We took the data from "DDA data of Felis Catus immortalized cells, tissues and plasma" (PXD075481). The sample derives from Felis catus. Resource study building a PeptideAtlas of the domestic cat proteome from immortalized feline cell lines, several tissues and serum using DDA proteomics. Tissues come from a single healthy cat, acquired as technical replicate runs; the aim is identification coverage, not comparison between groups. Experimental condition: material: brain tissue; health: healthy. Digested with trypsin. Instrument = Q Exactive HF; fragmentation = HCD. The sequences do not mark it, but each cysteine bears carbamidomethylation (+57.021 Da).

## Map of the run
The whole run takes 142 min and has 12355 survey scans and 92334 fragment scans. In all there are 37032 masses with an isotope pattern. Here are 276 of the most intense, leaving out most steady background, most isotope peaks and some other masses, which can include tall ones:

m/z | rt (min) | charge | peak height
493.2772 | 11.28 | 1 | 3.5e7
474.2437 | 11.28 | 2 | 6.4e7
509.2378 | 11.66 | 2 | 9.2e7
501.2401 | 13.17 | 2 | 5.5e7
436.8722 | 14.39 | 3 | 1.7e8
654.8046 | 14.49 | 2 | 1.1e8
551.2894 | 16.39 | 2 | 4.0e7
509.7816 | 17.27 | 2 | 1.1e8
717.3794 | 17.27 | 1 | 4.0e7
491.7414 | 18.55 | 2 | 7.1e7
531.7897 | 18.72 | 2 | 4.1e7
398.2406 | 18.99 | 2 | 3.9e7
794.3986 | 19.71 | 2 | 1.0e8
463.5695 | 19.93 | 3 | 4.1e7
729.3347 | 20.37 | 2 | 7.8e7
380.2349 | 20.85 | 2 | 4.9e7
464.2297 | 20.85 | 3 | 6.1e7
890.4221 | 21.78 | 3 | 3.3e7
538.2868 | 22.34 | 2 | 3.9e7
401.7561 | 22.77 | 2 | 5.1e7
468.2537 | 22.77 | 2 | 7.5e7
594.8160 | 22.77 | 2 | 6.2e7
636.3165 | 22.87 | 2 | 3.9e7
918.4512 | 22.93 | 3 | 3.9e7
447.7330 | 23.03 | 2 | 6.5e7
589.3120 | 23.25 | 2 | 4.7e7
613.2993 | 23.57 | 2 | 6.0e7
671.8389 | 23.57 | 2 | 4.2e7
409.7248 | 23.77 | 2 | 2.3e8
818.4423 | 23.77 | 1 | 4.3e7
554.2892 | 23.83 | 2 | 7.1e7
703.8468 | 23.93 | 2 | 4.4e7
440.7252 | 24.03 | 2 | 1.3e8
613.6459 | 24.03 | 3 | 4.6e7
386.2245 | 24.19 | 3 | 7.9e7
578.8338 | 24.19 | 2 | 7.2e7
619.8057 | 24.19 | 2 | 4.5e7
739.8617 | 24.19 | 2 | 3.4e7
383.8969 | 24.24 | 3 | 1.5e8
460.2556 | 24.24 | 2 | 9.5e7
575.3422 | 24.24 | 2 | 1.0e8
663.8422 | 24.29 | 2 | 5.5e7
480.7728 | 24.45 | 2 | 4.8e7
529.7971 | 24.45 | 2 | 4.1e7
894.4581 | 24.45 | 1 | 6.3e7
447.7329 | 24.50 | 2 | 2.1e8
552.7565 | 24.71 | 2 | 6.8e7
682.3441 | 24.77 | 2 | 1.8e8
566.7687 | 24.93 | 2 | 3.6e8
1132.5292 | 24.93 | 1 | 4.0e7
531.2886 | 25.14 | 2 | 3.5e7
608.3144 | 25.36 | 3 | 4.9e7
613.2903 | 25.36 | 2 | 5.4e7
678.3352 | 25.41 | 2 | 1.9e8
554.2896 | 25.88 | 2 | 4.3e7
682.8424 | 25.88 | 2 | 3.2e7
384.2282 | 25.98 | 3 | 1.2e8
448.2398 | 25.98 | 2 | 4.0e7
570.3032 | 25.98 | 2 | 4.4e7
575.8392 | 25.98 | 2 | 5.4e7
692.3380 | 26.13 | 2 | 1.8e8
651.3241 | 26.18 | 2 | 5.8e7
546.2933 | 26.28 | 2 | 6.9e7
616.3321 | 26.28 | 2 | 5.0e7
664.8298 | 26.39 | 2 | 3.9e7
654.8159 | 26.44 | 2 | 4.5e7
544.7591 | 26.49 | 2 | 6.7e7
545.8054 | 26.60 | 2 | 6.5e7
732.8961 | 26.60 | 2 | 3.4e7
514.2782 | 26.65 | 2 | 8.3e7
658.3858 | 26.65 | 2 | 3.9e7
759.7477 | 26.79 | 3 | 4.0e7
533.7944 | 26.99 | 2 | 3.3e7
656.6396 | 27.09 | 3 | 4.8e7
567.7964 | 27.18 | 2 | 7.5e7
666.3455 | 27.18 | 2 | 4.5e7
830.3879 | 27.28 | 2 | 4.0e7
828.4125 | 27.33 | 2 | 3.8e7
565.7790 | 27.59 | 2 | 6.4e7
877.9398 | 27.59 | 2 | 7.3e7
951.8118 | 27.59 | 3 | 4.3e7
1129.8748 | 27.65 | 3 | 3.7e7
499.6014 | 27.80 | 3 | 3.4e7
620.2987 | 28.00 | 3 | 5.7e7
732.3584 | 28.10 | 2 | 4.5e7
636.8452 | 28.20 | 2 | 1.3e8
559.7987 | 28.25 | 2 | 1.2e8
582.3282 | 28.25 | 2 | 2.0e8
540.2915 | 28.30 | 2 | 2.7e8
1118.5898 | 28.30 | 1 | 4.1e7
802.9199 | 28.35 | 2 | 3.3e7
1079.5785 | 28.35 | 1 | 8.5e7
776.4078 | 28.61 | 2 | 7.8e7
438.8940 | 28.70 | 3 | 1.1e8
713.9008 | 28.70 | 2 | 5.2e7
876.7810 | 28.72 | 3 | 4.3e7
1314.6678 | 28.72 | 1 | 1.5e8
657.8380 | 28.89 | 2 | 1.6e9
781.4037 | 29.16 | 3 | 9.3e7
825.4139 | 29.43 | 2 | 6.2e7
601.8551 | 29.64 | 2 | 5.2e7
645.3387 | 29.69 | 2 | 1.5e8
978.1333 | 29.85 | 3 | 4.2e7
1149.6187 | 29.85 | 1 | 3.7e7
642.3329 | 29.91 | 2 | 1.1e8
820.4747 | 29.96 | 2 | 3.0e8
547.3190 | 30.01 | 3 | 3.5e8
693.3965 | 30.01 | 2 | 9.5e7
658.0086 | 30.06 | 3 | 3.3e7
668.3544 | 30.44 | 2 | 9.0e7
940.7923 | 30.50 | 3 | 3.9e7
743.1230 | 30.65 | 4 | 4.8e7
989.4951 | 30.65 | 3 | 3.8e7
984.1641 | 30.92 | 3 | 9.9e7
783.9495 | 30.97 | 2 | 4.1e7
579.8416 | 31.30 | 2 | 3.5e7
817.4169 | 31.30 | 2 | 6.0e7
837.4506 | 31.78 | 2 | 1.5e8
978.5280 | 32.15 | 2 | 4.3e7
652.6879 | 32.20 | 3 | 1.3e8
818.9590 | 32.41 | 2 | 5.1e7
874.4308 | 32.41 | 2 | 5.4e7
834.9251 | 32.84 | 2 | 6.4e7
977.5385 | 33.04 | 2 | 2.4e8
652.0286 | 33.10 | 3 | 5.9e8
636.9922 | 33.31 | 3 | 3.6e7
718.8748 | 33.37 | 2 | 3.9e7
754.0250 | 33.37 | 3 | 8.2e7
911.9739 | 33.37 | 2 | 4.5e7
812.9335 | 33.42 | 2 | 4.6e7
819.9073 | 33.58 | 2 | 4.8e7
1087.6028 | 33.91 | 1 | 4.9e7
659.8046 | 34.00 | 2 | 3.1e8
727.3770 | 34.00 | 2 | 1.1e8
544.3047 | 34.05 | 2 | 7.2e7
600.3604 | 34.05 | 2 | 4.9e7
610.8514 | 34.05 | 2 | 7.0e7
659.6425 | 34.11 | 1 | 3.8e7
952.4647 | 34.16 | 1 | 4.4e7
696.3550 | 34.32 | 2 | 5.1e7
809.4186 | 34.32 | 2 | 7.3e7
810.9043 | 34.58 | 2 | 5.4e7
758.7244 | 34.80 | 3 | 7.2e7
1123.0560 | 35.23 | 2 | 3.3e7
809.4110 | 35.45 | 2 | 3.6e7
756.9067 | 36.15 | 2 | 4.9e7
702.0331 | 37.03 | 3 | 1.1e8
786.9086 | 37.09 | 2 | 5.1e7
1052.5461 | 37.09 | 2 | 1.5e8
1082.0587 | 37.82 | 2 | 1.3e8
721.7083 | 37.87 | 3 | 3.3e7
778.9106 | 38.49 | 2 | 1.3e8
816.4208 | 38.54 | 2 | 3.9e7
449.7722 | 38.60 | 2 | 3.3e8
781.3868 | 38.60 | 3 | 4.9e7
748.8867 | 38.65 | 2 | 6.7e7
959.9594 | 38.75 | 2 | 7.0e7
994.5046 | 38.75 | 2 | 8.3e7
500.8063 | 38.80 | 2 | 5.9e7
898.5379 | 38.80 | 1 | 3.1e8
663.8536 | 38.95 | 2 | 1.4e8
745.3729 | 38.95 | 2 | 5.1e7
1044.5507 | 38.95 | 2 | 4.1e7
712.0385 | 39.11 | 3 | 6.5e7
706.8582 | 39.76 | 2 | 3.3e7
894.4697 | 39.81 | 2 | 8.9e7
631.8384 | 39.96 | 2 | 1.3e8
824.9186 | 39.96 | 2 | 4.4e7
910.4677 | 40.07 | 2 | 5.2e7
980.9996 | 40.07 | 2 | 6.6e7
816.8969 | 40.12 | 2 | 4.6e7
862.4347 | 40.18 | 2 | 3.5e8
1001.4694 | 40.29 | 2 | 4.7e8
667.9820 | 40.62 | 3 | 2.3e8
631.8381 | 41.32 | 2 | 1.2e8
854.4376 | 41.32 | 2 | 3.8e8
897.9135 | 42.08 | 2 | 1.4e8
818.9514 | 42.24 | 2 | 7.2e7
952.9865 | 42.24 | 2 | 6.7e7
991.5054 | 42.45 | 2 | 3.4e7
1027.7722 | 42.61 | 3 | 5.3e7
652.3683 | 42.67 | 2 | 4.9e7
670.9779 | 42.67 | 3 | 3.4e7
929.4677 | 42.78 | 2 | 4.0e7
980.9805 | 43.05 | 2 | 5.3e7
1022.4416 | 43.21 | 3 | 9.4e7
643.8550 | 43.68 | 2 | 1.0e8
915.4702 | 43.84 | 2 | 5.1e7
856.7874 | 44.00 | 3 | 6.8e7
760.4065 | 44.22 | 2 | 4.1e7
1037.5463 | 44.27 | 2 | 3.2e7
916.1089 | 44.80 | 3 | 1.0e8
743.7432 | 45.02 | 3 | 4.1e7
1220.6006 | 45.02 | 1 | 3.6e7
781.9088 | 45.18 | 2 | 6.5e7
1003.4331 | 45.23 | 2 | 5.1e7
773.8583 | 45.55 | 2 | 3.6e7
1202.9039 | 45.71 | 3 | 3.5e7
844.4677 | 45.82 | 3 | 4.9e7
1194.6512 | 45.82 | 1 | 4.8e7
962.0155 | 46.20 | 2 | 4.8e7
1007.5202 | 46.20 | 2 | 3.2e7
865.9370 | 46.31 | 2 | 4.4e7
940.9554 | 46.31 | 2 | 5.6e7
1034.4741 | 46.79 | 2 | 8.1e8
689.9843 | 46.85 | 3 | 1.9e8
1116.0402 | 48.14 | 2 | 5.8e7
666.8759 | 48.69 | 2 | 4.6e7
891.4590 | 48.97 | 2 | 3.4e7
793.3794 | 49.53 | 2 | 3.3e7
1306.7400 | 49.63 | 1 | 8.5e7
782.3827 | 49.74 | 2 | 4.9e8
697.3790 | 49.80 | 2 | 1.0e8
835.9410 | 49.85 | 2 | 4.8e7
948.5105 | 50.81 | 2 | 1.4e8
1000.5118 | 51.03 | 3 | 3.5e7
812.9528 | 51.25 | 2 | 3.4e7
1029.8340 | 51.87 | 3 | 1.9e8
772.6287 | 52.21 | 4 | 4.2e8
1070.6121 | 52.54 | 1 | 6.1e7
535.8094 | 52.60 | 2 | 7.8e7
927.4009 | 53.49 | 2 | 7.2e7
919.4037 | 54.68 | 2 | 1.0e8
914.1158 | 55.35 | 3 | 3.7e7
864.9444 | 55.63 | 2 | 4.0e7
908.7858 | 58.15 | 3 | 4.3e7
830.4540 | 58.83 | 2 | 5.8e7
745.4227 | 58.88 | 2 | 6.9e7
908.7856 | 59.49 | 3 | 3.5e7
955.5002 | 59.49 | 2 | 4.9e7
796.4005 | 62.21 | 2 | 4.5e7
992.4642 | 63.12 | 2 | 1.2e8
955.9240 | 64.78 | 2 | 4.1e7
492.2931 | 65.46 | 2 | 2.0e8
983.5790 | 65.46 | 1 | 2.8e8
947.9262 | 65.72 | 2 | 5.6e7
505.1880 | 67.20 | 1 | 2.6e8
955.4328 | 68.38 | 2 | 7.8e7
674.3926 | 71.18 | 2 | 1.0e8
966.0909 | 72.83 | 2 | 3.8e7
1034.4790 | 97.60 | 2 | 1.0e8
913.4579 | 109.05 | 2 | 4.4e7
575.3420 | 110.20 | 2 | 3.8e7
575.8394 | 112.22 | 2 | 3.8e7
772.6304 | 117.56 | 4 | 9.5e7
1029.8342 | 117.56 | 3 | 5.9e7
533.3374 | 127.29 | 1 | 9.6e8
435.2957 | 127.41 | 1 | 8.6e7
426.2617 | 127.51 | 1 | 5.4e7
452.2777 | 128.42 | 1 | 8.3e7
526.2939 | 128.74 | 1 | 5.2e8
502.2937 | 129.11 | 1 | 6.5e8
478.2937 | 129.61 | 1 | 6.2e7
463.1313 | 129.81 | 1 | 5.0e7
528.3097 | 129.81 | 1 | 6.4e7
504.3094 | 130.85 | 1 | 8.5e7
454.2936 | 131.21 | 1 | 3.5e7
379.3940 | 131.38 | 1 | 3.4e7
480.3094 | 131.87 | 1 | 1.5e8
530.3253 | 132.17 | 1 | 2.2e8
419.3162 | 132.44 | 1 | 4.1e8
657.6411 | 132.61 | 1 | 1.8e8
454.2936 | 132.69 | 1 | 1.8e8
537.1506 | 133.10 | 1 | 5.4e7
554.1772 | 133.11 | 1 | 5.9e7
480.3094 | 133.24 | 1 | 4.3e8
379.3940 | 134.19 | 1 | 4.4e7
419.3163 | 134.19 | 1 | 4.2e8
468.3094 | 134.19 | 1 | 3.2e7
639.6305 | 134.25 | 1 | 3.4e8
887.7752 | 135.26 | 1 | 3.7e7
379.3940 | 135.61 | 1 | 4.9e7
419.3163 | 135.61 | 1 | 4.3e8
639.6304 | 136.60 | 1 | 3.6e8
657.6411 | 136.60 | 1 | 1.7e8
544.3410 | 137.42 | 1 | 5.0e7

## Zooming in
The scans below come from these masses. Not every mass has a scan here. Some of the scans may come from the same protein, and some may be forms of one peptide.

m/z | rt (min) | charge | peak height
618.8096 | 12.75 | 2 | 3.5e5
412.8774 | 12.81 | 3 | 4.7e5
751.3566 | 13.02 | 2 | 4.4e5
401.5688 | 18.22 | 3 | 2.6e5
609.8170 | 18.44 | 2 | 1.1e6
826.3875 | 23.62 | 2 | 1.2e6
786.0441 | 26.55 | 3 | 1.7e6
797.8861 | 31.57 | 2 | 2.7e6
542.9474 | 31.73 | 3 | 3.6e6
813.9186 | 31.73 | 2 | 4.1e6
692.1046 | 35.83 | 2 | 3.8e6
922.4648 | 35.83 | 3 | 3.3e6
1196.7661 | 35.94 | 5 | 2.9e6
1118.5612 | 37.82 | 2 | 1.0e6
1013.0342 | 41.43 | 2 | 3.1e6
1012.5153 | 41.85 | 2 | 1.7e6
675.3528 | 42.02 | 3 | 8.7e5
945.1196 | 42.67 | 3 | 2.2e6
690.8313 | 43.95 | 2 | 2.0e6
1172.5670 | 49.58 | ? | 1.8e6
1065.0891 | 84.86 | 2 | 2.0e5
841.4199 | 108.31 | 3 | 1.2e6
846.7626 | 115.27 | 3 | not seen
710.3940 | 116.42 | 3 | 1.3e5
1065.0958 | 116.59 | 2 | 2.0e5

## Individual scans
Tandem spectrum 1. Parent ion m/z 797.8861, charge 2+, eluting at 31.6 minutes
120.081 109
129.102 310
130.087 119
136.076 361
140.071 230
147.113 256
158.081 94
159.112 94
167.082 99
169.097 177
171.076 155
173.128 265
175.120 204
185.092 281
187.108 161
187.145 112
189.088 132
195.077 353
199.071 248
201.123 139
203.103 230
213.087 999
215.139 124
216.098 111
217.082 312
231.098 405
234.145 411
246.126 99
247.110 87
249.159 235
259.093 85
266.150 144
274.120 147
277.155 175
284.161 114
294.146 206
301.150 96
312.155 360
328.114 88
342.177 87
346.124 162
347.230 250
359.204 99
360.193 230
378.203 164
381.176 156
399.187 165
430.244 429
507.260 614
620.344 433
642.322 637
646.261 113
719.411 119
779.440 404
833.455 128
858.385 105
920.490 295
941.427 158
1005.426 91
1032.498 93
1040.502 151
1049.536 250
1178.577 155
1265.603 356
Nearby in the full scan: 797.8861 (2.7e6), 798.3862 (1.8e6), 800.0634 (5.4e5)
Leading candidate: LYTLVM[Oxidation]TDPDAPSR
Conf.: confident
Protein: Phosphatidylethanolamine-binding protein 1 (PEBP1, A0ABI7Z938)
Labelled peaks: 175.120 y1, 359.204 y3, 430.244 y4, 642.322 y6, 858.385 y8, 1005.426 y9, 277.155 b2, 378.203 b3, 342.177 y3-NH3, 941.427 y9-CH4SO, 1040.502 y10-CH4SO, 360.193 b3-H2O, 1032.498 b9-H2O, 249.159 a2, 328.114 internal-DPD, 381.176 internal-PDAP, 136.076 imm(Y)

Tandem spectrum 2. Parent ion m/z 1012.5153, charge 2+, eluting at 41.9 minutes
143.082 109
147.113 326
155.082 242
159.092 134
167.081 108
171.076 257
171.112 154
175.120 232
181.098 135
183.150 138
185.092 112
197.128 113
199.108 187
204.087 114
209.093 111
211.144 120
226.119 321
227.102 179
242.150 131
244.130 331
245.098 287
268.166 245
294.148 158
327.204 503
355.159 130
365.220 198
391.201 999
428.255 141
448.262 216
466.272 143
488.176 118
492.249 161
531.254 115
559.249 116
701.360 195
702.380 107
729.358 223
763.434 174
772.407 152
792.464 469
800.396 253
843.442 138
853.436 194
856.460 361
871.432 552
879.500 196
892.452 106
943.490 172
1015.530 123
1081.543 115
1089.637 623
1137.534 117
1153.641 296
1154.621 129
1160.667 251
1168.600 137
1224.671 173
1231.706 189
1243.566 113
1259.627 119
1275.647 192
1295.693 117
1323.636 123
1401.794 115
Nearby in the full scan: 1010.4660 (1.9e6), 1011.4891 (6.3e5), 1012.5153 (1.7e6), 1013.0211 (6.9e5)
Leading candidate: KDEWGLAAPISPGPLTPM[Oxidation]K
Conf.: confident
Protein: Microtubule-associated protein (MAP2, A0ABI7YUH5)
Labelled peaks: 147.113 y1, 294.148 y2, 391.201 y3, 492.249 y4, 702.380 y6, 856.460 y8, 943.490 y9, 1224.671 y12, 1295.693 y13, 244.130 b2, 559.249 b4, 729.358 b6, 800.396 b7, 871.432 b8, 1168.600 b11, 327.204 y3-CH4SO, 792.464 y8-CH4SO, 879.500 y9-CH4SO, 1089.637 y11-CH4SO, 1160.667 y12-CH4SO, 1231.706 y13-CH4SO, 226.119 b2-H2O, 227.102 b2-NH3, 355.159 b3-H2O, 701.360 b14-H2O++, 531.254 a4, 843.442 a8, 143.082 internal-AA, 155.082 internal-PG, 167.081 internal-SP-H2O, 171.112 internal-GL, 181.098 internal-TP-H2O, 183.150 internal-PI-CO, 185.092 internal-SP, 199.108 internal-TP, 211.144 internal-PI, 242.150 internal-GLA, 245.098 internal-PM[Oxidation], 268.166 internal-GPL, 365.220 internal-PGPL, 488.176 internal-DEWG, 159.092 imm(W)

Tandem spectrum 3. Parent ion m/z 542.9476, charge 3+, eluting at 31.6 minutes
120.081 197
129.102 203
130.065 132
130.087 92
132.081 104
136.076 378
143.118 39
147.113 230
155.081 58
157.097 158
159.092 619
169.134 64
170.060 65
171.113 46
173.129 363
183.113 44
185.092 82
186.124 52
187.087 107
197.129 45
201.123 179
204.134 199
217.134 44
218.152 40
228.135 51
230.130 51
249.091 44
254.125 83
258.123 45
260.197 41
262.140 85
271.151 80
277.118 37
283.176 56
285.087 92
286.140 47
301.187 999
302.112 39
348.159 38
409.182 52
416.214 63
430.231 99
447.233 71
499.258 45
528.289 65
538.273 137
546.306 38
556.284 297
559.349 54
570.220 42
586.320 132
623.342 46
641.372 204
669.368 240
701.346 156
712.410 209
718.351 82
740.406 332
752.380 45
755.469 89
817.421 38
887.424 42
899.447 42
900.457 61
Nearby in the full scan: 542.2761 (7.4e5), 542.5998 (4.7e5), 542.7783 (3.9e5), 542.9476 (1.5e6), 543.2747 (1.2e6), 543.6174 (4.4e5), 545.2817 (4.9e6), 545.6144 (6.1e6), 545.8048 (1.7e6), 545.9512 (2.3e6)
Leading candidate: NRPTSIAWDGLDPGK
Conf.: confident
Protein: Phosphatidylethanolamine-binding protein 1 (PEBP1, A0ABI7Z938)
Labelled peaks: 147.113 y1, 204.134 y2, 301.187 y3, 416.214 y4, 586.320 y6, 701.346 y7, 887.424 y8, 271.151 b2, 556.284 b5, 669.368 b6, 740.406 b7, 129.102 y1-H2O, 130.087 y1-NH3, 186.124 y2-H2O, 283.176 y3-H2O, 254.125 b2-NH3, 538.273 b5-H2O, 528.289 a5, 641.372 a6, 712.410 a7, 143.118 internal-GL-CO, 155.081 internal-PG, 171.113 internal-GL, 173.129 internal-SI-CO, 183.113 internal-SI-H2O, 201.123 internal-SI, 230.130 internal-AW-CO, 258.123 internal-AW, 286.140 internal-PTS, 302.112 internal-WD, 159.092 imm(W)

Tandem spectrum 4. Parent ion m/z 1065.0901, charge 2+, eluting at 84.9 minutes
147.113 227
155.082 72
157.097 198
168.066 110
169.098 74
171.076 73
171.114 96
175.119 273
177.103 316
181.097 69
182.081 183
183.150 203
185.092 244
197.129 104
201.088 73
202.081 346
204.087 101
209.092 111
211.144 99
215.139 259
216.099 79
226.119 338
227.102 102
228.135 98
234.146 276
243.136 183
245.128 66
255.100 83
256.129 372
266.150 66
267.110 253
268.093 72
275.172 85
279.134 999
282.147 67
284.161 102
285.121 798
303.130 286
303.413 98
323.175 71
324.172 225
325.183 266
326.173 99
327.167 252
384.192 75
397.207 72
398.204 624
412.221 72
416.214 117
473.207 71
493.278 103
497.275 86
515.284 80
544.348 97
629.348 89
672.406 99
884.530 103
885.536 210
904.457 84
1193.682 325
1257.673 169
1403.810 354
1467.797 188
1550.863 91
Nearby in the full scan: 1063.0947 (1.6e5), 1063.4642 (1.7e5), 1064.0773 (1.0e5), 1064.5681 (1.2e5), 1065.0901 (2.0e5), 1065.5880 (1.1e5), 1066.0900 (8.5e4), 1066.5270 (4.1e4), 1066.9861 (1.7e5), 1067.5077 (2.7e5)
Leading candidate: NSTIVFPLPIDM[Oxidation]LQGIVGAK
Conf.: confident
Protein: Band 7 domain-containing protein (STOM, A0ABI7WYG0)
Labelled peaks: 147.113 y1, 275.172 y3, 544.348 y6, 672.406 y7, 1257.673 y12, 629.348 y12++, 202.081 b2, 303.130 b3, 416.214 b4, 515.284 b5, 1193.682 y12-CH4SO, 285.121 b3-H2O, 398.204 b4-H2O, 497.275 b5-H2O, 228.135 internal-VGA, 326.173 internal-PID, 473.207 internal-PIDM[Oxidation]

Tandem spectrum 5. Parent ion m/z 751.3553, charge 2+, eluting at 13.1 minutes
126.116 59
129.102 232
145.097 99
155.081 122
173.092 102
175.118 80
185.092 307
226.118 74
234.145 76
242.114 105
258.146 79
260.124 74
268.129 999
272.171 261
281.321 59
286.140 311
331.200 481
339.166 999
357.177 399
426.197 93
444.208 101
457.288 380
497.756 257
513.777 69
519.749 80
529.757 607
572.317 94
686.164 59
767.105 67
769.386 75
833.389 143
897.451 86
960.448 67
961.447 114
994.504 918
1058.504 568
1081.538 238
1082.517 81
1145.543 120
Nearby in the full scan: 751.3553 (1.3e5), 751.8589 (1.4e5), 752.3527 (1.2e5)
Leading candidate: [Acetyl]-AATASPGAGGM[Oxidation]DGKPR
Conf.: confident
Protein: Solute carrier family 25 member 11 (SLC25A11, A0ABI7ZSS2)
Labelled peaks: 175.118 y1, 272.171 y2, 457.288 y4, 572.317 y5, 833.389 y8, 961.447 y10, 1058.504 y11, 529.757 y11++, 1145.543 y12, 185.092 b2, 286.140 b3, 357.177 b4, 444.208 b5, 897.451 y10-CH4SO, 994.504 y11-CH4SO, 497.756 y11-CH4SO++, 1081.538 y12-CH4SO, 268.129 b3-H2O, 339.166 b4-H2O, 426.197 b5-H2O, 258.146 a3, 145.097 internal-AT-CO, 155.081 internal-PG, 173.092 internal-AT, 226.118 internal-PGA, 242.114 internal-SPG, 260.124 internal-TAS

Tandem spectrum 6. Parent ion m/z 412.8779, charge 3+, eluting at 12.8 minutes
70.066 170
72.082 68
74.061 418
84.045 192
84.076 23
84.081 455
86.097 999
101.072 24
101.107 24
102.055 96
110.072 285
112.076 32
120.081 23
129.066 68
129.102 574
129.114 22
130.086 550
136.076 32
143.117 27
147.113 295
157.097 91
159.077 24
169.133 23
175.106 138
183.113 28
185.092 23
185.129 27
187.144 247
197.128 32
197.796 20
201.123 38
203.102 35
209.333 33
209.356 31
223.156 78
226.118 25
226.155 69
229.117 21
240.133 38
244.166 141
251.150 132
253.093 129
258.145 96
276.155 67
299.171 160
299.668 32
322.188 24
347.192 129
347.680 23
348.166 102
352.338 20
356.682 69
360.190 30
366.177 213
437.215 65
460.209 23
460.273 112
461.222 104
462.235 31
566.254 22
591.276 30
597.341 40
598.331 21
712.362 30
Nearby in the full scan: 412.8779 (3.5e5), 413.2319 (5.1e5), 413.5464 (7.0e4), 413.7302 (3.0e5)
Leading candidate: TTISDKEAM[Oxidation]PK
Conf.: confident
Protein: Microtubule-associated protein (MAP2, A0ABI7YUH5)
Labelled peaks: 147.113 y1, 74.061 y1++, 244.166 y2, 462.235 y4, 591.276 y5, 360.190 y6++, 461.222 y8++, 203.102 b2, 129.102 y1-H2O, 130.086 y1-NH3, 226.155 y2-H2O, 185.092 b2-H2O, 175.106 a2, 183.113 internal-IS-H2O, 201.123 internal-IS, 240.133 internal-KE-H2O, 258.145 internal-KE, 70.066 imm(P), 84.045 imm(E-H2O), 84.081 imm(K-NH3), 86.097 imm(L/I), 101.107 imm(K), 102.055 imm(E)

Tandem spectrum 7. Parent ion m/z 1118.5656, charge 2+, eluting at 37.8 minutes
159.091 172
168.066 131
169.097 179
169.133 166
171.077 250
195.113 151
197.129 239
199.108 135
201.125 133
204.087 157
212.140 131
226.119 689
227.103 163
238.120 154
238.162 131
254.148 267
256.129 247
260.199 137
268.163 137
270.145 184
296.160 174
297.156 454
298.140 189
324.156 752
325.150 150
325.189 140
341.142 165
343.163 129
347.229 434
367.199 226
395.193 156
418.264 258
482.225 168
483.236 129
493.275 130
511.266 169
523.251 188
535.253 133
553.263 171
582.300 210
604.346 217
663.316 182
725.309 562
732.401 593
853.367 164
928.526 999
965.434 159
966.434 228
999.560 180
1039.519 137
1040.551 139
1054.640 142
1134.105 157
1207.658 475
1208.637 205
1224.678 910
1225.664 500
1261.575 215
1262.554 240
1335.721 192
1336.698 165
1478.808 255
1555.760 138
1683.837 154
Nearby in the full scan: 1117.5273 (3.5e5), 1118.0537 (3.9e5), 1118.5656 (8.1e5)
Leading candidate: TGPPEAGASDQPQ[Deamidated]APVGAWASIK
Conf.: leaning
Close rivals: TGPPEAGASDQ[Deamidated]PQAPVGAWASIK [doubtful]
Protein: A kinase-anchoring proteins AKAP-5 and AKAP-12 calmodulin (CaM)-binding domain-containing protein (AKAP5, A0ABI8A566)
Labelled peaks (first sequence): 260.199 y2, 347.229 y3, 418.264 y4, 604.346 y5, 732.401 y7, 928.526 y9, 999.560 y10, 1225.664 y12, 1555.760 y15, 1683.837 y17, 1039.519 y21++, 256.129 b3, 482.225 b5, 553.263 b6, 1207.658 y12-H2O, 1208.637 y12-NH3, 1335.721 y13-H2O, 1336.698 y13-NH3, 238.120 b3-H2O, 535.253 b6-H2O, 663.316 b8-H2O, 254.148 internal-PVG, 298.140 internal-PEA, 324.156 internal-PPE, 325.189 internal-APVG, 395.193 internal-PPEA, 511.266 internal-PVGAW, 523.251 internal-PPEAGA, 582.300 internal-PVGAWA, 159.091 imm(W)

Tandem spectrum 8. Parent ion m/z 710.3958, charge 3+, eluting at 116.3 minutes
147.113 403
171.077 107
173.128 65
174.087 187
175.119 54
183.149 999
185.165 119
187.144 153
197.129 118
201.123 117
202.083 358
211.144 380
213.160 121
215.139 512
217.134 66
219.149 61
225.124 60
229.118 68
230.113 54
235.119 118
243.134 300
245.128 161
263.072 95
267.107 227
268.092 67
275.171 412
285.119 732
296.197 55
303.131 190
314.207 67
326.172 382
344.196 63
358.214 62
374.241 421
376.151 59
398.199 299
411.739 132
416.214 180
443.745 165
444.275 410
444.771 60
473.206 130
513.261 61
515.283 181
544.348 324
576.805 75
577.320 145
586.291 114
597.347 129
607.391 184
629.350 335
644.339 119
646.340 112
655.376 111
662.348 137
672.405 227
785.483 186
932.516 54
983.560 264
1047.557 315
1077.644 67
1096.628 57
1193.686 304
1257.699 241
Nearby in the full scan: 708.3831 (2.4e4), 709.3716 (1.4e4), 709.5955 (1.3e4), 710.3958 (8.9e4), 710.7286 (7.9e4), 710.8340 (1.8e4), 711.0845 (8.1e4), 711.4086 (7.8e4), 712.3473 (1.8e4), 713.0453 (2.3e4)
The same neutral mass as scan 4, in a different charge state, but 31 min later. The peaks in common include that scan's b4, b5, y1, y3, y6, y7, y12 and y12++.
Leading candidate: NSTIVFPLPIDM[Oxidation]LQGIVGAK
Conf.: confident
Protein: Band 7 domain-containing protein (STOM, A0ABI7WYG0)
Labelled peaks: 147.113 y1, 275.171 y3, 374.241 y4, 544.348 y6, 672.405 y7, 785.483 y8, 932.516 y9, 1047.557 y10, 1257.699 y12, 629.350 y12++, 202.083 b2, 303.131 b3, 416.214 b4, 515.283 b5, 662.348 b6, 201.123 y2-NH3, 655.376 y7-NH3, 983.560 y10-CH4SO, 1193.686 y12-CH4SO, 597.347 y12-CH4SO++, 285.119 b3-H2O, 398.199 b4-H2O, 644.339 b6-H2O, 174.087 a2, 183.149 internal-PL-CO, 185.165 internal-IV-CO, 187.144 internal-TI-CO, 197.129 internal-TI-H2O, 211.144 internal-PL, 213.160 internal-IV, 215.139 internal-TI, 217.134 internal-FP-CO, 229.118 internal-ID, 245.128 internal-FP, 263.072 internal-DM[Oxidation], 296.197 internal-TIV-H2O, 314.207 internal-TIV, 326.172 internal-PID, 344.196 internal-VFP, 358.214 internal-FPL, 376.151 internal-IDM[Oxidation], 473.206 internal-PIDM[Oxidation], 586.291 internal-PIDM[Oxidation]L

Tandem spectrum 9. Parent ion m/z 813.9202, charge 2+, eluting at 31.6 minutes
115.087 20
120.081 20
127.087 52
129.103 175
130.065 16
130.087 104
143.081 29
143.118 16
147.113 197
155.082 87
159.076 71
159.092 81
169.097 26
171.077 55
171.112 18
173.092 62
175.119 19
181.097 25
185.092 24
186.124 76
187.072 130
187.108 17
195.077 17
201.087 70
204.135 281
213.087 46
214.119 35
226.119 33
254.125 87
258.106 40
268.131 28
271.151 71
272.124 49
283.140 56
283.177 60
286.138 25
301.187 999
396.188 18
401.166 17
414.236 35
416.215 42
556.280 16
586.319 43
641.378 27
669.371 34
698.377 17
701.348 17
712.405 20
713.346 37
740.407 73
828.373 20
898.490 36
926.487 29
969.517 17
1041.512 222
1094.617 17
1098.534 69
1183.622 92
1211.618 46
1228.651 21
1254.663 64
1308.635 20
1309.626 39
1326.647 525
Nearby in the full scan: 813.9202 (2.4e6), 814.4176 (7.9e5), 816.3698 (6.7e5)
The same neutral mass as scan 3, in a different charge state and at about the same time. The peaks in common include that scan's b6, b7, y1, y2, y3, y4, y6 and y7.
Leading candidate: NRPTSIAWDGLDPGK
Conf.: confident
Protein: Phosphatidylethanolamine-binding protein 1 (PEBP1, A0ABI7Z938)
Labelled peaks: 147.113 y1, 204.135 y2, 301.187 y3, 416.215 y4, 586.319 y6, 701.348 y7, 271.151 b2, 556.280 b5, 669.371 b6, 740.407 b7, 926.487 b8, 1041.512 b9, 1098.534 b10, 1211.618 b11, 1326.647 b12, 129.103 y1-H2O, 130.087 y1-NH3, 186.124 y2-H2O, 187.108 y2-NH3, 283.177 y3-H2O, 254.125 b2-NH3, 1308.635 b12-H2O, 1309.626 b12-NH3, 641.378 a6, 898.490 a8, 1183.622 a11, 127.087 internal-PG-CO, 143.118 internal-GL-CO, 155.082 internal-PG, 171.112 internal-GL, 185.092 internal-DP-CO, 213.087 internal-DP, 268.131 internal-PTS-H2O, 286.138 internal-PTS, 401.166 internal-DGLD, 159.092 imm(W)

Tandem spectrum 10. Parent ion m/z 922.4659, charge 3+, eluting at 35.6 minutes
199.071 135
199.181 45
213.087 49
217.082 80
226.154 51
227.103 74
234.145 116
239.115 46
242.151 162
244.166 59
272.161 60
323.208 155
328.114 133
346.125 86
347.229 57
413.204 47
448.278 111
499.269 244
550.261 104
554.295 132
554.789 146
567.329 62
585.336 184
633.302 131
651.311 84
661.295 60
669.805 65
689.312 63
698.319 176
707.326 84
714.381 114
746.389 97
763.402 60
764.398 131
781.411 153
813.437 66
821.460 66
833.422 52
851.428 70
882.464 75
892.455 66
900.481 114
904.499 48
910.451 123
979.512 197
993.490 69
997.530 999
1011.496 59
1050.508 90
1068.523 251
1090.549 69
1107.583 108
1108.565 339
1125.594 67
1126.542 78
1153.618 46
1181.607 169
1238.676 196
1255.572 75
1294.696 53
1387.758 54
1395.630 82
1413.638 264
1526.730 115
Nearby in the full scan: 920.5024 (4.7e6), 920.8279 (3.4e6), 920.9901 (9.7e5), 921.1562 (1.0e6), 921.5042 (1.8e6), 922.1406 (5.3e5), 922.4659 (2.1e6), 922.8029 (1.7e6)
Leading candidate: ESEPPKLTDEETGIIQPSVEHTLSK selected as M+1
Conf.: confident
Protein: Microtubule-associated protein (MAP2, A0ABI7YUH5)
Labelled peaks: 234.145 y2, 347.229 y3, 448.278 y4, 585.336 y5, 714.381 y6, 813.437 y7, 900.481 y8, 997.530 y9, 499.269 y9++, 1125.594 y10, 1238.676 y11, 217.082 b2, 346.125 b3, 781.411 b7, 882.464 b8, 1126.542 b10, 1255.572 b11, 1413.638 b13, 707.326 b13++, 1526.730 b14, 1090.549 b20++, 567.329 y5-H2O, 979.512 y9-H2O, 1107.583 y10-H2O, 1108.565 y10-NH3, 554.295 y10-H2O++, 554.789 y10-NH3++, 199.071 b2-H2O, 328.114 b3-H2O, 763.402 b7-H2O, 669.805 b12-H2O++, 1395.630 b13-H2O, 698.319 b13-H2O++, 226.154 internal-PK, 227.103 internal-EP, 239.115 internal-HT, 242.151 internal-IQ, 272.161 internal-TGI, 323.208 internal-PPK, 413.204 internal-PSVE, 550.261 internal-PSVEH, 651.311 internal-PSVEHT

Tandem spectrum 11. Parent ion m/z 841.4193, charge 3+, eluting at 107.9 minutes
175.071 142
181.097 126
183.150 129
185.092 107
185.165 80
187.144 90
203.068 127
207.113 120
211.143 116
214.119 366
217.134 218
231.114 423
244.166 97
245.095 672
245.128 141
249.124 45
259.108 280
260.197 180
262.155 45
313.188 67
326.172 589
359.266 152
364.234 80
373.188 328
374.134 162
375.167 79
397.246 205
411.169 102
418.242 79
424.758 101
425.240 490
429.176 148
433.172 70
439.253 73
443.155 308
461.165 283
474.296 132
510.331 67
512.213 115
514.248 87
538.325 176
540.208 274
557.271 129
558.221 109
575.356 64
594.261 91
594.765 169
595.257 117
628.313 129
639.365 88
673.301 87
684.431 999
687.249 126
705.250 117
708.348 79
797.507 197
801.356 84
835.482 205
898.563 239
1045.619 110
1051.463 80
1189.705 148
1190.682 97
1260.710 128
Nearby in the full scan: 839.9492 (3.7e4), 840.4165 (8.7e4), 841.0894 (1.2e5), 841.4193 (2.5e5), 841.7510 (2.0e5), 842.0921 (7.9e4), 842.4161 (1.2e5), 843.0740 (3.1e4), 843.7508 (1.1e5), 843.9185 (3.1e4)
Leading candidate: QFDSPMPSPFQAGSFTLPLDVIK
Conf.: fairly confident
Protein: Microtubule-associated protein (MAP2, A0ABI7YUH5)
Labelled peaks: 260.197 y2, 359.266 y3, 474.296 y4, 684.431 y6, 797.507 y7, 898.563 y8, 1045.619 y9, 1189.705 y11, 1260.710 y12, 259.108 b2-NH3, 374.134 b3-NH3, 461.165 b4-NH3, 558.221 b5-NH3, 326.172 internal-PLD, 373.188 internal-PFQ, 425.240 internal-PLDV, 439.253 internal-LPLD, 538.325 internal-PLDVI, 557.271 internal-PSPFQ, 628.313 internal-PSPFQA

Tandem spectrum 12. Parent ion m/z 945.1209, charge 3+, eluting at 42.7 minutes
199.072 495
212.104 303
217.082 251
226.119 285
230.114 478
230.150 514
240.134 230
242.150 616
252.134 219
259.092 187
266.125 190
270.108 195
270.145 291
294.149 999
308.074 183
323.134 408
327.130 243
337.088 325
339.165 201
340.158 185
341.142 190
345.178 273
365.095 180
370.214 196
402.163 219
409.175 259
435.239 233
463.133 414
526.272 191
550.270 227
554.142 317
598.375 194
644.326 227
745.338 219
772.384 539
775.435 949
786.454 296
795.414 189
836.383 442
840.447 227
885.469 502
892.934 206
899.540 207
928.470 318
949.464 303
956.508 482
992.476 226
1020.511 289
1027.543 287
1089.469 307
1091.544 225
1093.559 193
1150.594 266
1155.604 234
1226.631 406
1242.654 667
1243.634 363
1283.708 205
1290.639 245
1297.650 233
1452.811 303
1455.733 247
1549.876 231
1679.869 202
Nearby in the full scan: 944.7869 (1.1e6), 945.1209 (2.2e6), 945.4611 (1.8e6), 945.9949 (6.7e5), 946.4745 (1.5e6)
Leading candidate: DTQGTEEEKAPTALFGHALGAGLEDM[Oxidation]K selected as M+1
Conf.: fairly confident
Protein: Microtubule-associated protein (MAP2, A0ABI7YUH5)
Labelled peaks: 294.149 y2, 409.175 y3, 836.383 y8, 949.464 y9, 1020.511 y10, 217.082 b2, 402.163 b4, 1089.469 b10, 230.150 y2-CH4SO, 345.178 y3-CH4SO, 644.326 y6-CH4SO, 772.384 y8-CH4SO, 885.469 y9-CH4SO, 956.508 y10-CH4SO, 1093.559 y11-CH4SO, 1150.594 y12-CH4SO, 1297.650 y13-CH4SO, 1679.869 y17-CH4SO, 199.072 b2-H2O, 327.130 b3-H2O, 242.150 internal-ALG, 252.134 internal-APT-H2O, 266.125 internal-GHA, 270.145 internal-APT

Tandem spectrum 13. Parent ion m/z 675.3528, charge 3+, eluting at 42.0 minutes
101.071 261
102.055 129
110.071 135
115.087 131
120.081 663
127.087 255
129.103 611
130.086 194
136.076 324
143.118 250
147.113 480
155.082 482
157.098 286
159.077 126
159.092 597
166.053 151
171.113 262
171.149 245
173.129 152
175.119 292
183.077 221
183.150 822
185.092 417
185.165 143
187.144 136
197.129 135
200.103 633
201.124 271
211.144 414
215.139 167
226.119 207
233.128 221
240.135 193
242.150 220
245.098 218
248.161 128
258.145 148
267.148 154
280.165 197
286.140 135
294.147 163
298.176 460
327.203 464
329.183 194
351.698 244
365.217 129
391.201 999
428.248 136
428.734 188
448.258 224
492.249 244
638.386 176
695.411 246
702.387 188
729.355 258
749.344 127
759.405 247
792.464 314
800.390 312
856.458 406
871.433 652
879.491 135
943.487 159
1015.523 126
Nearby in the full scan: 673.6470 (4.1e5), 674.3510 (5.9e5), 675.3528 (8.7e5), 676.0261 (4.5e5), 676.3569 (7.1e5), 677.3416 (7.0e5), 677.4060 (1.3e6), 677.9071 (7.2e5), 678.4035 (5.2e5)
The same neutral mass as scan 2, at another charge and at about the same time. Shared peaks include scan 2's b8, y1, y2, y3, y4, y6, y8 and y9.
Leading candidate: KDEWGLAAPISPGPLTPM[Oxidation]K
Conf.: confident
Protein: Microtubule-associated protein (MAP2, A0ABI7YUH5)
Labelled peaks: 147.113 y1, 294.147 y2, 391.201 y3, 492.249 y4, 702.387 y6, 351.698 y6++, 759.405 y7, 856.458 y8, 428.734 y8++, 943.487 y9, 729.355 b6, 800.390 b7, 871.433 b8, 129.103 y1-H2O, 130.086 y1-NH3, 327.203 y3-CH4SO, 428.248 y4-CH4SO, 638.386 y6-CH4SO, 695.411 y7-CH4SO, 792.464 y8-CH4SO, 879.491 y9-CH4SO, 226.119 b2-H2O, 240.135 internal-AAP, 242.150 internal-GLA, 280.165 internal-PIS-H2O, 298.176 internal-PIS, 365.217 internal-PGPL, 102.055 imm(E), 159.092 imm(W)

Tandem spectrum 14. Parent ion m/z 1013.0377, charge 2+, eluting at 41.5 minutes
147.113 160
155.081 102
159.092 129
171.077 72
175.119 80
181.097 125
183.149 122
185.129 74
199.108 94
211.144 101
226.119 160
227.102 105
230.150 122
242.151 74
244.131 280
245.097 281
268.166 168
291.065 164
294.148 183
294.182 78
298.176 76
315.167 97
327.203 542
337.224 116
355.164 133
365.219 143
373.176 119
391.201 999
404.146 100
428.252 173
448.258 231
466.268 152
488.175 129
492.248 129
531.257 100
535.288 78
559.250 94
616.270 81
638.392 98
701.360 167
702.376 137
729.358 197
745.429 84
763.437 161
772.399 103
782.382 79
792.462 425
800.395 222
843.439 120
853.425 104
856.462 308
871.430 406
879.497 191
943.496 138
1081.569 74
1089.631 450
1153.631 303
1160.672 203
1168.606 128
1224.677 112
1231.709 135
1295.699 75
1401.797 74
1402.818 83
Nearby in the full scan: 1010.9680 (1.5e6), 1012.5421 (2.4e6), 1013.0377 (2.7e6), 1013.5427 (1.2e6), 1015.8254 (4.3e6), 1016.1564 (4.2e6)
Leading candidate: KDEWGLAAPISPGPLTPM[Oxidation]K selected as M+1
Conf.: fairly confident
Close rivals: KDEWGLAAPISPGPLTP[Oxidation]MK selected as M+1 [doubtful]
The fragments leave the site open.
Protein: Microtubule-associated protein (MAP2, A0ABI7YUH5)
Labelled peaks (first sequence): 147.113 y1, 294.148 y2, 391.201 y3, 492.248 y4, 702.376 y6, 856.462 y8, 943.496 y9, 1153.631 y11, 1224.677 y12, 1295.699 y13, 244.131 b2, 373.176 b3, 559.250 b4, 616.270 b5, 729.358 b6, 800.395 b7, 871.430 b8, 1081.569 b10, 1168.606 b11, 230.150 y2-CH4SO, 327.203 y3-CH4SO, 428.252 y4-CH4SO, 638.392 y6-CH4SO, 792.462 y8-CH4SO, 879.497 y9-CH4SO, 1089.631 y11-CH4SO, 1160.672 y12-CH4SO, 1231.709 y13-CH4SO, 226.119 b2-H2O, 227.102 b2-NH3, 355.164 b3-H2O, 782.382 b7-H2O, 853.425 b8-H2O, 701.360 b14-H2O++, 531.257 a4, 772.399 a7, 843.439 a8, 155.081 internal-PG, 181.097 internal-TP-H2O, 183.149 internal-PI-CO, 185.129 internal-LA, 199.108 internal-TP, 211.144 internal-PI, 242.151 internal-GLA, 245.097 internal-PM[Oxidation], 268.166 internal-GPL, 298.176 internal-PIS, 365.219 internal-PGPL, 466.268 internal-PGPLT, 488.175 internal-DEWG, 159.092 imm(W)

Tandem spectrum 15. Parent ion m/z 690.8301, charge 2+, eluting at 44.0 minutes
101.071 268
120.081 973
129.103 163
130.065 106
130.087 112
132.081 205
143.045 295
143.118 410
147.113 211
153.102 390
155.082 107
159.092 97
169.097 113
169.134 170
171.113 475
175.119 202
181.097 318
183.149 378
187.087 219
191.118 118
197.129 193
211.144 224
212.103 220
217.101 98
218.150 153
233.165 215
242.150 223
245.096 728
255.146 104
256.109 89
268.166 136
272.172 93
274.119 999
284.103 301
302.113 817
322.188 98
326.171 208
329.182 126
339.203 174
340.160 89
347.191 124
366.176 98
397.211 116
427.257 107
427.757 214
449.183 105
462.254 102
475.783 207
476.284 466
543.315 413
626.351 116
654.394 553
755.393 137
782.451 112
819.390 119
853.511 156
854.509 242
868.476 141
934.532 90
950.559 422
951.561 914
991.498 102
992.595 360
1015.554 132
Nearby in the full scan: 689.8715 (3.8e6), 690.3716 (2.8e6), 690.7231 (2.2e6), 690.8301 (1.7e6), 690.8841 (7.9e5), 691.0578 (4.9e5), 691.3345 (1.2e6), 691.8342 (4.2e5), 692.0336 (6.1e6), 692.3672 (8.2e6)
Leading candidate: DWFIEM[Oxidation]PVEAK
Conf.: confident
Protein: Microtubule-associated protein (MAP2, A0ABI7YUH5)
Labelled peaks: 147.113 y1, 218.150 y2, 347.191 y3, 543.315 y5, 819.390 y7, 302.113 b2, 449.183 b3, 129.103 y1-H2O, 130.087 y1-NH3, 329.182 y3-H2O, 626.351 y6-CH4SO, 755.393 y7-CH4SO, 868.476 y8-CH4SO, 1015.554 y9-CH4SO, 284.103 b2-H2O, 274.119 a2, 326.171 internal-PVE, 397.211 internal-PVEA, 120.081 imm(F), 159.092 imm(W)

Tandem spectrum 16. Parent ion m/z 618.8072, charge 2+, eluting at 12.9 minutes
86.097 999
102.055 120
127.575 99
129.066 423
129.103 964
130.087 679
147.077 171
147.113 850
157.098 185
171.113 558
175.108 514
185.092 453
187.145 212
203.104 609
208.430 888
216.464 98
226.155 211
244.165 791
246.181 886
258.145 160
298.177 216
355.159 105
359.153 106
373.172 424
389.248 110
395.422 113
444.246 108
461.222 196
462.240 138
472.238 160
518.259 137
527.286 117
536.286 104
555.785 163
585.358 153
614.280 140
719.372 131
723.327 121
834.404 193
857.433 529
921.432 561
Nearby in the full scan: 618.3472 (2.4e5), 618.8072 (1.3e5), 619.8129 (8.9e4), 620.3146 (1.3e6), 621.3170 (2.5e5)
The same neutral mass as scan 6, in a different charge state and at about the same time. Shared peaks include scan 6's b2, y1, y2, y4 and y8++.
Leading candidate: TTISDKEAM[Oxidation]PK
Conf.: confident
Protein: Microtubule-associated protein (MAP2, A0ABI7YUH5)
Labelled peaks: 147.113 y1, 244.165 y2, 462.240 y4, 719.372 y6, 834.404 y7, 921.432 y8, 461.222 y8++, 203.104 b2, 129.103 y1-H2O, 130.087 y1-NH3, 226.155 y2-H2O, 527.286 y5-CH4SO, 857.433 y8-CH4SO, 185.092 b2-H2O, 298.177 b3-H2O, 175.108 a2, 258.145 internal-KE, 355.159 internal-DKE-H2O, 373.172 internal-DKE, 444.246 internal-ISDK, 86.097 imm(L/I), 102.055 imm(E)

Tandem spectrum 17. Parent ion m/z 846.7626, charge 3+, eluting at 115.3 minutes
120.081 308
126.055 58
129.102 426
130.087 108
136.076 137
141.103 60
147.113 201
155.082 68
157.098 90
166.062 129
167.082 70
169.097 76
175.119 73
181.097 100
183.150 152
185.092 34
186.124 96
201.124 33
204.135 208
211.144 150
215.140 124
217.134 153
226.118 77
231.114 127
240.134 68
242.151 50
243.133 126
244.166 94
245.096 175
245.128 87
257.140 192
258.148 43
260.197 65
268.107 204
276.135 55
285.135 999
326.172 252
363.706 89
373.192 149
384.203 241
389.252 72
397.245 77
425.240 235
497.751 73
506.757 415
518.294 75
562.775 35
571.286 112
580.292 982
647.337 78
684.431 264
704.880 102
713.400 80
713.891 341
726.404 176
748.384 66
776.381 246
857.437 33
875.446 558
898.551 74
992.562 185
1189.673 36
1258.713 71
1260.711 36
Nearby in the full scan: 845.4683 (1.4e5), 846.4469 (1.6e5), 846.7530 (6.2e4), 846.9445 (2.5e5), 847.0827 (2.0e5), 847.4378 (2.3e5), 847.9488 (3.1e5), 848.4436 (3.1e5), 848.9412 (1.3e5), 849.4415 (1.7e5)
Relative to scan 11, this peptide measures about 16.03 Da heavier. The peaks in common include that scan's y2, y6, y8 and y12.
Leading candidate: QFDSPM[Oxidation]PSPFQAGSFTLPLDVIK
Conf.: fairly confident
Protein: Microtubule-associated protein (MAP2, A0ABI7YUH5)
Labelled peaks: 147.113 y1, 260.197 y2, 684.431 y6, 898.551 y8, 1189.673 y11, 1260.711 y12, 276.135 b2, 129.102 y1-H2O, 130.087 y1-NH3, 120.081 imm(F)

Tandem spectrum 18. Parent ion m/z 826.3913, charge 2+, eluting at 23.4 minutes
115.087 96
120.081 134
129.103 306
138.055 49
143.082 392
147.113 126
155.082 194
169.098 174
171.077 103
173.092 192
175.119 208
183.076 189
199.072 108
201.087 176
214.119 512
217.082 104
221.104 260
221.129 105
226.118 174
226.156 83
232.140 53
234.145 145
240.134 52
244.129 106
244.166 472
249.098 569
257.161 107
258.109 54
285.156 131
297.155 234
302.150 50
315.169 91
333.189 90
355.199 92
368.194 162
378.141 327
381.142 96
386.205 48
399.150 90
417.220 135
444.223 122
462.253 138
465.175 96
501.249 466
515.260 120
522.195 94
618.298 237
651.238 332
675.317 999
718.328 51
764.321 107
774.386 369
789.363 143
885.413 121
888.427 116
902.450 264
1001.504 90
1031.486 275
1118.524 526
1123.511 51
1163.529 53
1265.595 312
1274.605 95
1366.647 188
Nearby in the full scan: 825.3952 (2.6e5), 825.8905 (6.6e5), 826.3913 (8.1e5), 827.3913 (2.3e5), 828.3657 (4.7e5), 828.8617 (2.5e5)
Leading candidate: [Gln->pyro-Glu]-QHESGEIVAEESEPK
Conf.: confident
Protein: A kinase-anchoring proteins AKAP-5 and AKAP-12 calmodulin (CaM)-binding domain-containing protein (AKAP5, A0ABI8A566)
Labelled peaks: 147.113 y1, 244.166 y2, 718.328 y6, 789.363 y7, 888.427 y8, 1274.605 y12, 249.098 b2, 378.141 b3, 465.175 b4, 522.195 b5, 651.238 b6, 764.321 b7, 129.103 y1-H2O, 226.156 y2-H2O, 355.199 y3-H2O, 221.104 a2

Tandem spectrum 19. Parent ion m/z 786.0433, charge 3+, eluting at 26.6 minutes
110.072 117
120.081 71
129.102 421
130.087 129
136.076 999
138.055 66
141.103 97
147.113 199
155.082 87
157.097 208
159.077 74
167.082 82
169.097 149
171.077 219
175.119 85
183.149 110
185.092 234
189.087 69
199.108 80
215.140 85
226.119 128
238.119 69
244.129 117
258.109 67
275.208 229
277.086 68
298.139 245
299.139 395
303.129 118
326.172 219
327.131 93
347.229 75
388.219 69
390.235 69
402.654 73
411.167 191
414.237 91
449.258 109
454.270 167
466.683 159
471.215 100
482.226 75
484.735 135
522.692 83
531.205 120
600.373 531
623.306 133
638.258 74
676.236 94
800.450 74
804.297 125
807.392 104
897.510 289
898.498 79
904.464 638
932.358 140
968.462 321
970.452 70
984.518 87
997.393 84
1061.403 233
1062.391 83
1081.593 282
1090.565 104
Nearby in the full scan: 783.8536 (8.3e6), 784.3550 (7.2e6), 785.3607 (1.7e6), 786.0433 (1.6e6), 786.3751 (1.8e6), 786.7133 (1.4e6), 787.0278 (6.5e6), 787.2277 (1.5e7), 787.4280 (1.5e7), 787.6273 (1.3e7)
Leading candidate: M[Oxidation]EFHDQQELTPSPAEPLDKK
Conf.: confident
Protein: Microtubule-associated protein (MAP2, A0ABI7YUH5)
Labelled peaks: 147.113 y1, 275.208 y2, 390.235 y3, 600.373 y5, 800.450 y7, 897.510 y8, 449.258 y8++, 1081.593 y10, 277.086 b2, 676.236 b5, 804.297 b6, 402.654 b6++, 932.358 b7, 466.683 b7++, 1061.403 b8, 531.205 b8++, 129.102 y1-H2O, 130.087 y1-NH3, 522.692 b8-NH3++, 298.139 internal-PAE, 326.172 internal-PLD, 454.270 internal-PLDK, 482.226 internal-PSPAE, 623.306 internal-PAEPLD, 110.072 imm(H), 120.081 imm(F)

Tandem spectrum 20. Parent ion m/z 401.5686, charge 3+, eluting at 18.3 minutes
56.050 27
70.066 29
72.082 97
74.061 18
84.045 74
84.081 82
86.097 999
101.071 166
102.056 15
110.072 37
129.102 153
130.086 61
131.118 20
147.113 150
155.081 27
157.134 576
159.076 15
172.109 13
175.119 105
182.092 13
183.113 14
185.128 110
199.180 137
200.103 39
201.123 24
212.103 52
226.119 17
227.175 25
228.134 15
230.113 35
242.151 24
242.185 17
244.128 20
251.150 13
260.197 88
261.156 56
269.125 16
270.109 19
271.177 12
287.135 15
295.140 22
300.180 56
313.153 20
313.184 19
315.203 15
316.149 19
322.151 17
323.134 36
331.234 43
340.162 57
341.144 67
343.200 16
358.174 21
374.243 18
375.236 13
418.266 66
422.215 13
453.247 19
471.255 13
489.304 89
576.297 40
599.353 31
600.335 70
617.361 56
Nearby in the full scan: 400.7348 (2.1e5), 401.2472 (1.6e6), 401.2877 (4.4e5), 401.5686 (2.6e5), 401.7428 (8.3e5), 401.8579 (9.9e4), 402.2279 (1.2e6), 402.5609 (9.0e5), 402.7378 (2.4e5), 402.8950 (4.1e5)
Leading candidate: KDSQNRTLLK
Conf.: confident
Protein: Vacuolar protein sorting-associated protein 41 homolog (VPS41, A0ABI7X4H2)
Labelled peaks: 147.113 y1, 74.061 y1++, 260.197 y2, 244.128 b2, 230.113 b4++, 287.135 b5++, 129.102 y1-H2O, 130.086 y1-NH3, 242.185 y2-H2O, 226.119 b2-H2O, 313.153 b3-H2O, 84.045 imm(Q-NH3), 84.081 imm(K-NH3), 86.097 imm(L/I), 101.071 imm(Q)

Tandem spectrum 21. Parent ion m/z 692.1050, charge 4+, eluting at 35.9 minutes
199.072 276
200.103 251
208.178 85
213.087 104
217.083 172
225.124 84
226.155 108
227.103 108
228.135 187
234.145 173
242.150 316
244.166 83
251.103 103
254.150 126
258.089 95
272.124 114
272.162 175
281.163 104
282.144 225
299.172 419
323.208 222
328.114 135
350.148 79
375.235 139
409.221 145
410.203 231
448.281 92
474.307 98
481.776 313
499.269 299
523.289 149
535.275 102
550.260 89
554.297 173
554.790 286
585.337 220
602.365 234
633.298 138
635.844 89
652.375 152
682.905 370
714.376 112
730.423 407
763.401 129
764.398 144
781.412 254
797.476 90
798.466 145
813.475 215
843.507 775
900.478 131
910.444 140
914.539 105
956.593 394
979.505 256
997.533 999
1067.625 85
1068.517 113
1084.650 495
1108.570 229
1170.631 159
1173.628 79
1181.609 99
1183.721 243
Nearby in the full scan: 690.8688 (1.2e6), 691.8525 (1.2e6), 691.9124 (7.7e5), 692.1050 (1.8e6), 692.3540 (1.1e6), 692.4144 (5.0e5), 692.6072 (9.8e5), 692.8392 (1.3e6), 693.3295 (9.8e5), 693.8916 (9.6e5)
Leading candidate: ESEPPKLTDEETGIIQPSVEHTLSK selected as M+1
Conf.: fairly confident
Protein: Microtubule-associated protein (MAP2, A0ABI7YUH5)
Labelled peaks: 234.145 y2, 448.281 y4, 585.337 y5, 714.376 y6, 900.478 y8, 997.533 y9, 499.269 y9++, 217.083 b2, 781.412 b7, 1108.570 y10-NH3, 554.297 y10-H2O++, 554.790 y10-NH3++, 199.072 b2-H2O, 328.114 b3-H2O, 763.401 b7-H2O, 254.150 internal-TGI-H2O, 272.162 internal-TGI, 323.208 internal-PPK, 550.260 internal-PSVEH, 764.398 b7-H2O 13C

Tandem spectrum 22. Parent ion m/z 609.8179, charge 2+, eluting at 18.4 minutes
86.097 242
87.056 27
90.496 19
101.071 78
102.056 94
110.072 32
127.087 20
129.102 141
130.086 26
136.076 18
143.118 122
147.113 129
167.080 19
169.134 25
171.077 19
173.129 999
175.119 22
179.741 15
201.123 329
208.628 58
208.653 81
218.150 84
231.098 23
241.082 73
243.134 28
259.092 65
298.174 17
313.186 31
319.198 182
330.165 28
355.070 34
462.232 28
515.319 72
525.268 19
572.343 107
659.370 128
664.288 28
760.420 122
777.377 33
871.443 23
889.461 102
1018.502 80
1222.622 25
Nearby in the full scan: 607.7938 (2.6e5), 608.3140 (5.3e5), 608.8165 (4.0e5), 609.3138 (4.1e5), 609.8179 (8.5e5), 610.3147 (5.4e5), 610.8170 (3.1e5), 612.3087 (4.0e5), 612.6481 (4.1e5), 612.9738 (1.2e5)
Leading candidate: SLEETSGPVTAK
Conf.: confident
Protein: Microtubule-associated protein (MAP2, A0ABI7YUH5)
Labelled peaks: 147.113 y1, 218.150 y2, 319.198 y3, 515.319 y5, 572.343 y6, 659.370 y7, 760.420 y8, 889.461 y9, 1018.502 y10, 201.123 b2, 330.165 b3, 129.102 y1-H2O, 130.086 y1-NH3, 871.443 y9-H2O, 173.129 a2, 231.098 internal-ET, 241.082 internal-EE-H2O, 243.134 internal-LE, 259.092 internal-EE, 298.174 internal-PVT, 86.097 imm(L/I), 102.056 imm(E)

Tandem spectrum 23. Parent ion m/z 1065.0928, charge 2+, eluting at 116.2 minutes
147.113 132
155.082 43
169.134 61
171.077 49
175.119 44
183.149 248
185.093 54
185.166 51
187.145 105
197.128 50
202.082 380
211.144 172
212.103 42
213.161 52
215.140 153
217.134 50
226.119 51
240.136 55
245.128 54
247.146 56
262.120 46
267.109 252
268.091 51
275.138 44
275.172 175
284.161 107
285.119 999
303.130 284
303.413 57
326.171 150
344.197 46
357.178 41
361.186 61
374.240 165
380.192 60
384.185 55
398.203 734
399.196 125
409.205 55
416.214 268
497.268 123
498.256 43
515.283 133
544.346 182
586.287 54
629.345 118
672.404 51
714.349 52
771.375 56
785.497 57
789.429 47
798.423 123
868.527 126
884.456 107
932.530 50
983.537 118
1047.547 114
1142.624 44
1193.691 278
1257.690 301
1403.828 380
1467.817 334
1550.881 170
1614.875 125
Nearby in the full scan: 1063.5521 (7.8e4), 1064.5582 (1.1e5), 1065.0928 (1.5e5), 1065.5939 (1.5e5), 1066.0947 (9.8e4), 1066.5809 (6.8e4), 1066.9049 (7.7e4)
The same precursor as scan 4, but 31 min later. The peaks in common include that scan's b4, b5, y1, y3, y6, y7, y12 and y12++.
Leading candidate: NSTIVFPLPIDM[Oxidation]LQGIVGAK
Conf.: confident
Protein: Band 7 domain-containing protein (STOM, A0ABI7WYG0)
Labelled peaks: 147.113 y1, 275.172 y3, 374.240 y4, 544.346 y6, 672.404 y7, 932.530 y9, 1047.547 y10, 1257.690 y12, 629.345 y12++, 1467.817 y14, 202.082 b2, 303.130 b3, 416.214 b4, 515.283 b5, 868.527 y9-CH4SO, 1142.624 y11-H2O, 1193.691 y12-CH4SO, 1403.828 y14-CH4SO, 285.119 b3-H2O, 398.203 b4-H2O, 497.268 b5-H2O, 498.256 b5-NH3, 275.138 a3, 183.149 internal-PL-CO, 185.166 internal-IV-CO, 187.145 internal-TI-CO, 197.128 internal-TI-H2O, 211.144 internal-PL, 213.161 internal-IV, 215.140 internal-TI, 217.134 internal-FP-CO, 245.128 internal-FP, 247.146 internal-VF, 326.171 internal-PID, 344.197 internal-VFP, 586.287 internal-PIDM[Oxidation]L, 714.349 internal-PIDM[Oxidation]LQ

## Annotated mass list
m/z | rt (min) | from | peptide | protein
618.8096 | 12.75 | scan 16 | TTISDKEAM[Oxidation]PK | MAP2
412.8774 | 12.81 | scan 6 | TTISDKEAM[Oxidation]PK | MAP2
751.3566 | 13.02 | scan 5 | [Acetyl]-AATASPGAGGM[Oxidation]DGKPR | SLC25A11
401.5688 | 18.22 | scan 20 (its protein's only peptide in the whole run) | KDSQNRTLLK | VPS41 (rests on one peptide)
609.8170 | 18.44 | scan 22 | SLEETSGPVTAK | MAP2
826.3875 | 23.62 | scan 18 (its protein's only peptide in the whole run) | [Gln->pyro-Glu]-QHESGEIVAEESEPK | AKAP5 (rests on one peptide)
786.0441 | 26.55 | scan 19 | M[Oxidation]EFHDQQELTPSPAEPLDKK | MAP2
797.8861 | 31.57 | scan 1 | LYTLVM[Oxidation]TDPDAPSR | PEBP1
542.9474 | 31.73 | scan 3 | NRPTSIAWDGLDPGK | PEBP1
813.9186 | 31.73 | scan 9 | NRPTSIAWDGLDPGK | PEBP1
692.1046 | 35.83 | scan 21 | ESEPPKLTDEETGIIQPSVEHTLSK selected as M+1 | MAP2
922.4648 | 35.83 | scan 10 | ESEPPKLTDEETGIIQPSVEHTLSK selected as M+1 | MAP2
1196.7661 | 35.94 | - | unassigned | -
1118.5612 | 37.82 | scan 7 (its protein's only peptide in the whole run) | TGPPEAGASDQPQ[Deamidated]APVGAWASIK (uncertain) | AKAP5 (rests on one peptide)
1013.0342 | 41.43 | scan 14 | KDEWGLAAPISPGPLTPM[Oxidation]K selected as M+1 (site uncertain) | MAP2
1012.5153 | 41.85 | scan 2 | KDEWGLAAPISPGPLTPM[Oxidation]K | MAP2
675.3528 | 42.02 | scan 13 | KDEWGLAAPISPGPLTPM[Oxidation]K | MAP2
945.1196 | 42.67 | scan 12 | DTQGTEEEKAPTALFGHALGAGLEDM[Oxidation]K selected as M+1 | MAP2
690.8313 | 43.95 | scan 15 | DWFIEM[Oxidation]PVEAK | MAP2
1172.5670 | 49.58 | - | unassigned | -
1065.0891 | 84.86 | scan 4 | NSTIVFPLPIDM[Oxidation]LQGIVGAK | STOM
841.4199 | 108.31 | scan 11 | QFDSPMPSPFQAGSFTLPLDVIK | MAP2
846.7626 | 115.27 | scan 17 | QFDSPM[Oxidation]PSPFQAGSFTLPLDVIK | MAP2
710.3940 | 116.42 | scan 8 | NSTIVFPLPIDM[Oxidation]LQGIVGAK | STOM
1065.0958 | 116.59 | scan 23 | NSTIVFPLPIDM[Oxidation]LQGIVGAK | STOM

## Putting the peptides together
- Scans 1, 3 and 9: 2 peptides of Phosphatidylethanolamine-binding protein 1 (PEBP1, A0ABI7Z938). These scans cover residues 91-119 of its 230 residues.
- Scans 2, 6, 10, 11, 12, 13, 14, 15, 16, 17, 19, 21 and 22: 8 peptides of Microtubule-associated protein (MAP2, A0ABI7YUH5). These scans cover residues 322-341, 375-401, 427-456, 471-493, 515-526 and 611-646 of its 2001 residues.
- Scans 7 and 18: 2 peptides of A kinase-anchoring proteins AKAP-5 and AKAP-12 calmodulin (CaM)-binding domain-containing protein (AKAP5, A0ABI8A566). These scans cover residues 61-83 and 294-308 of its 428 residues.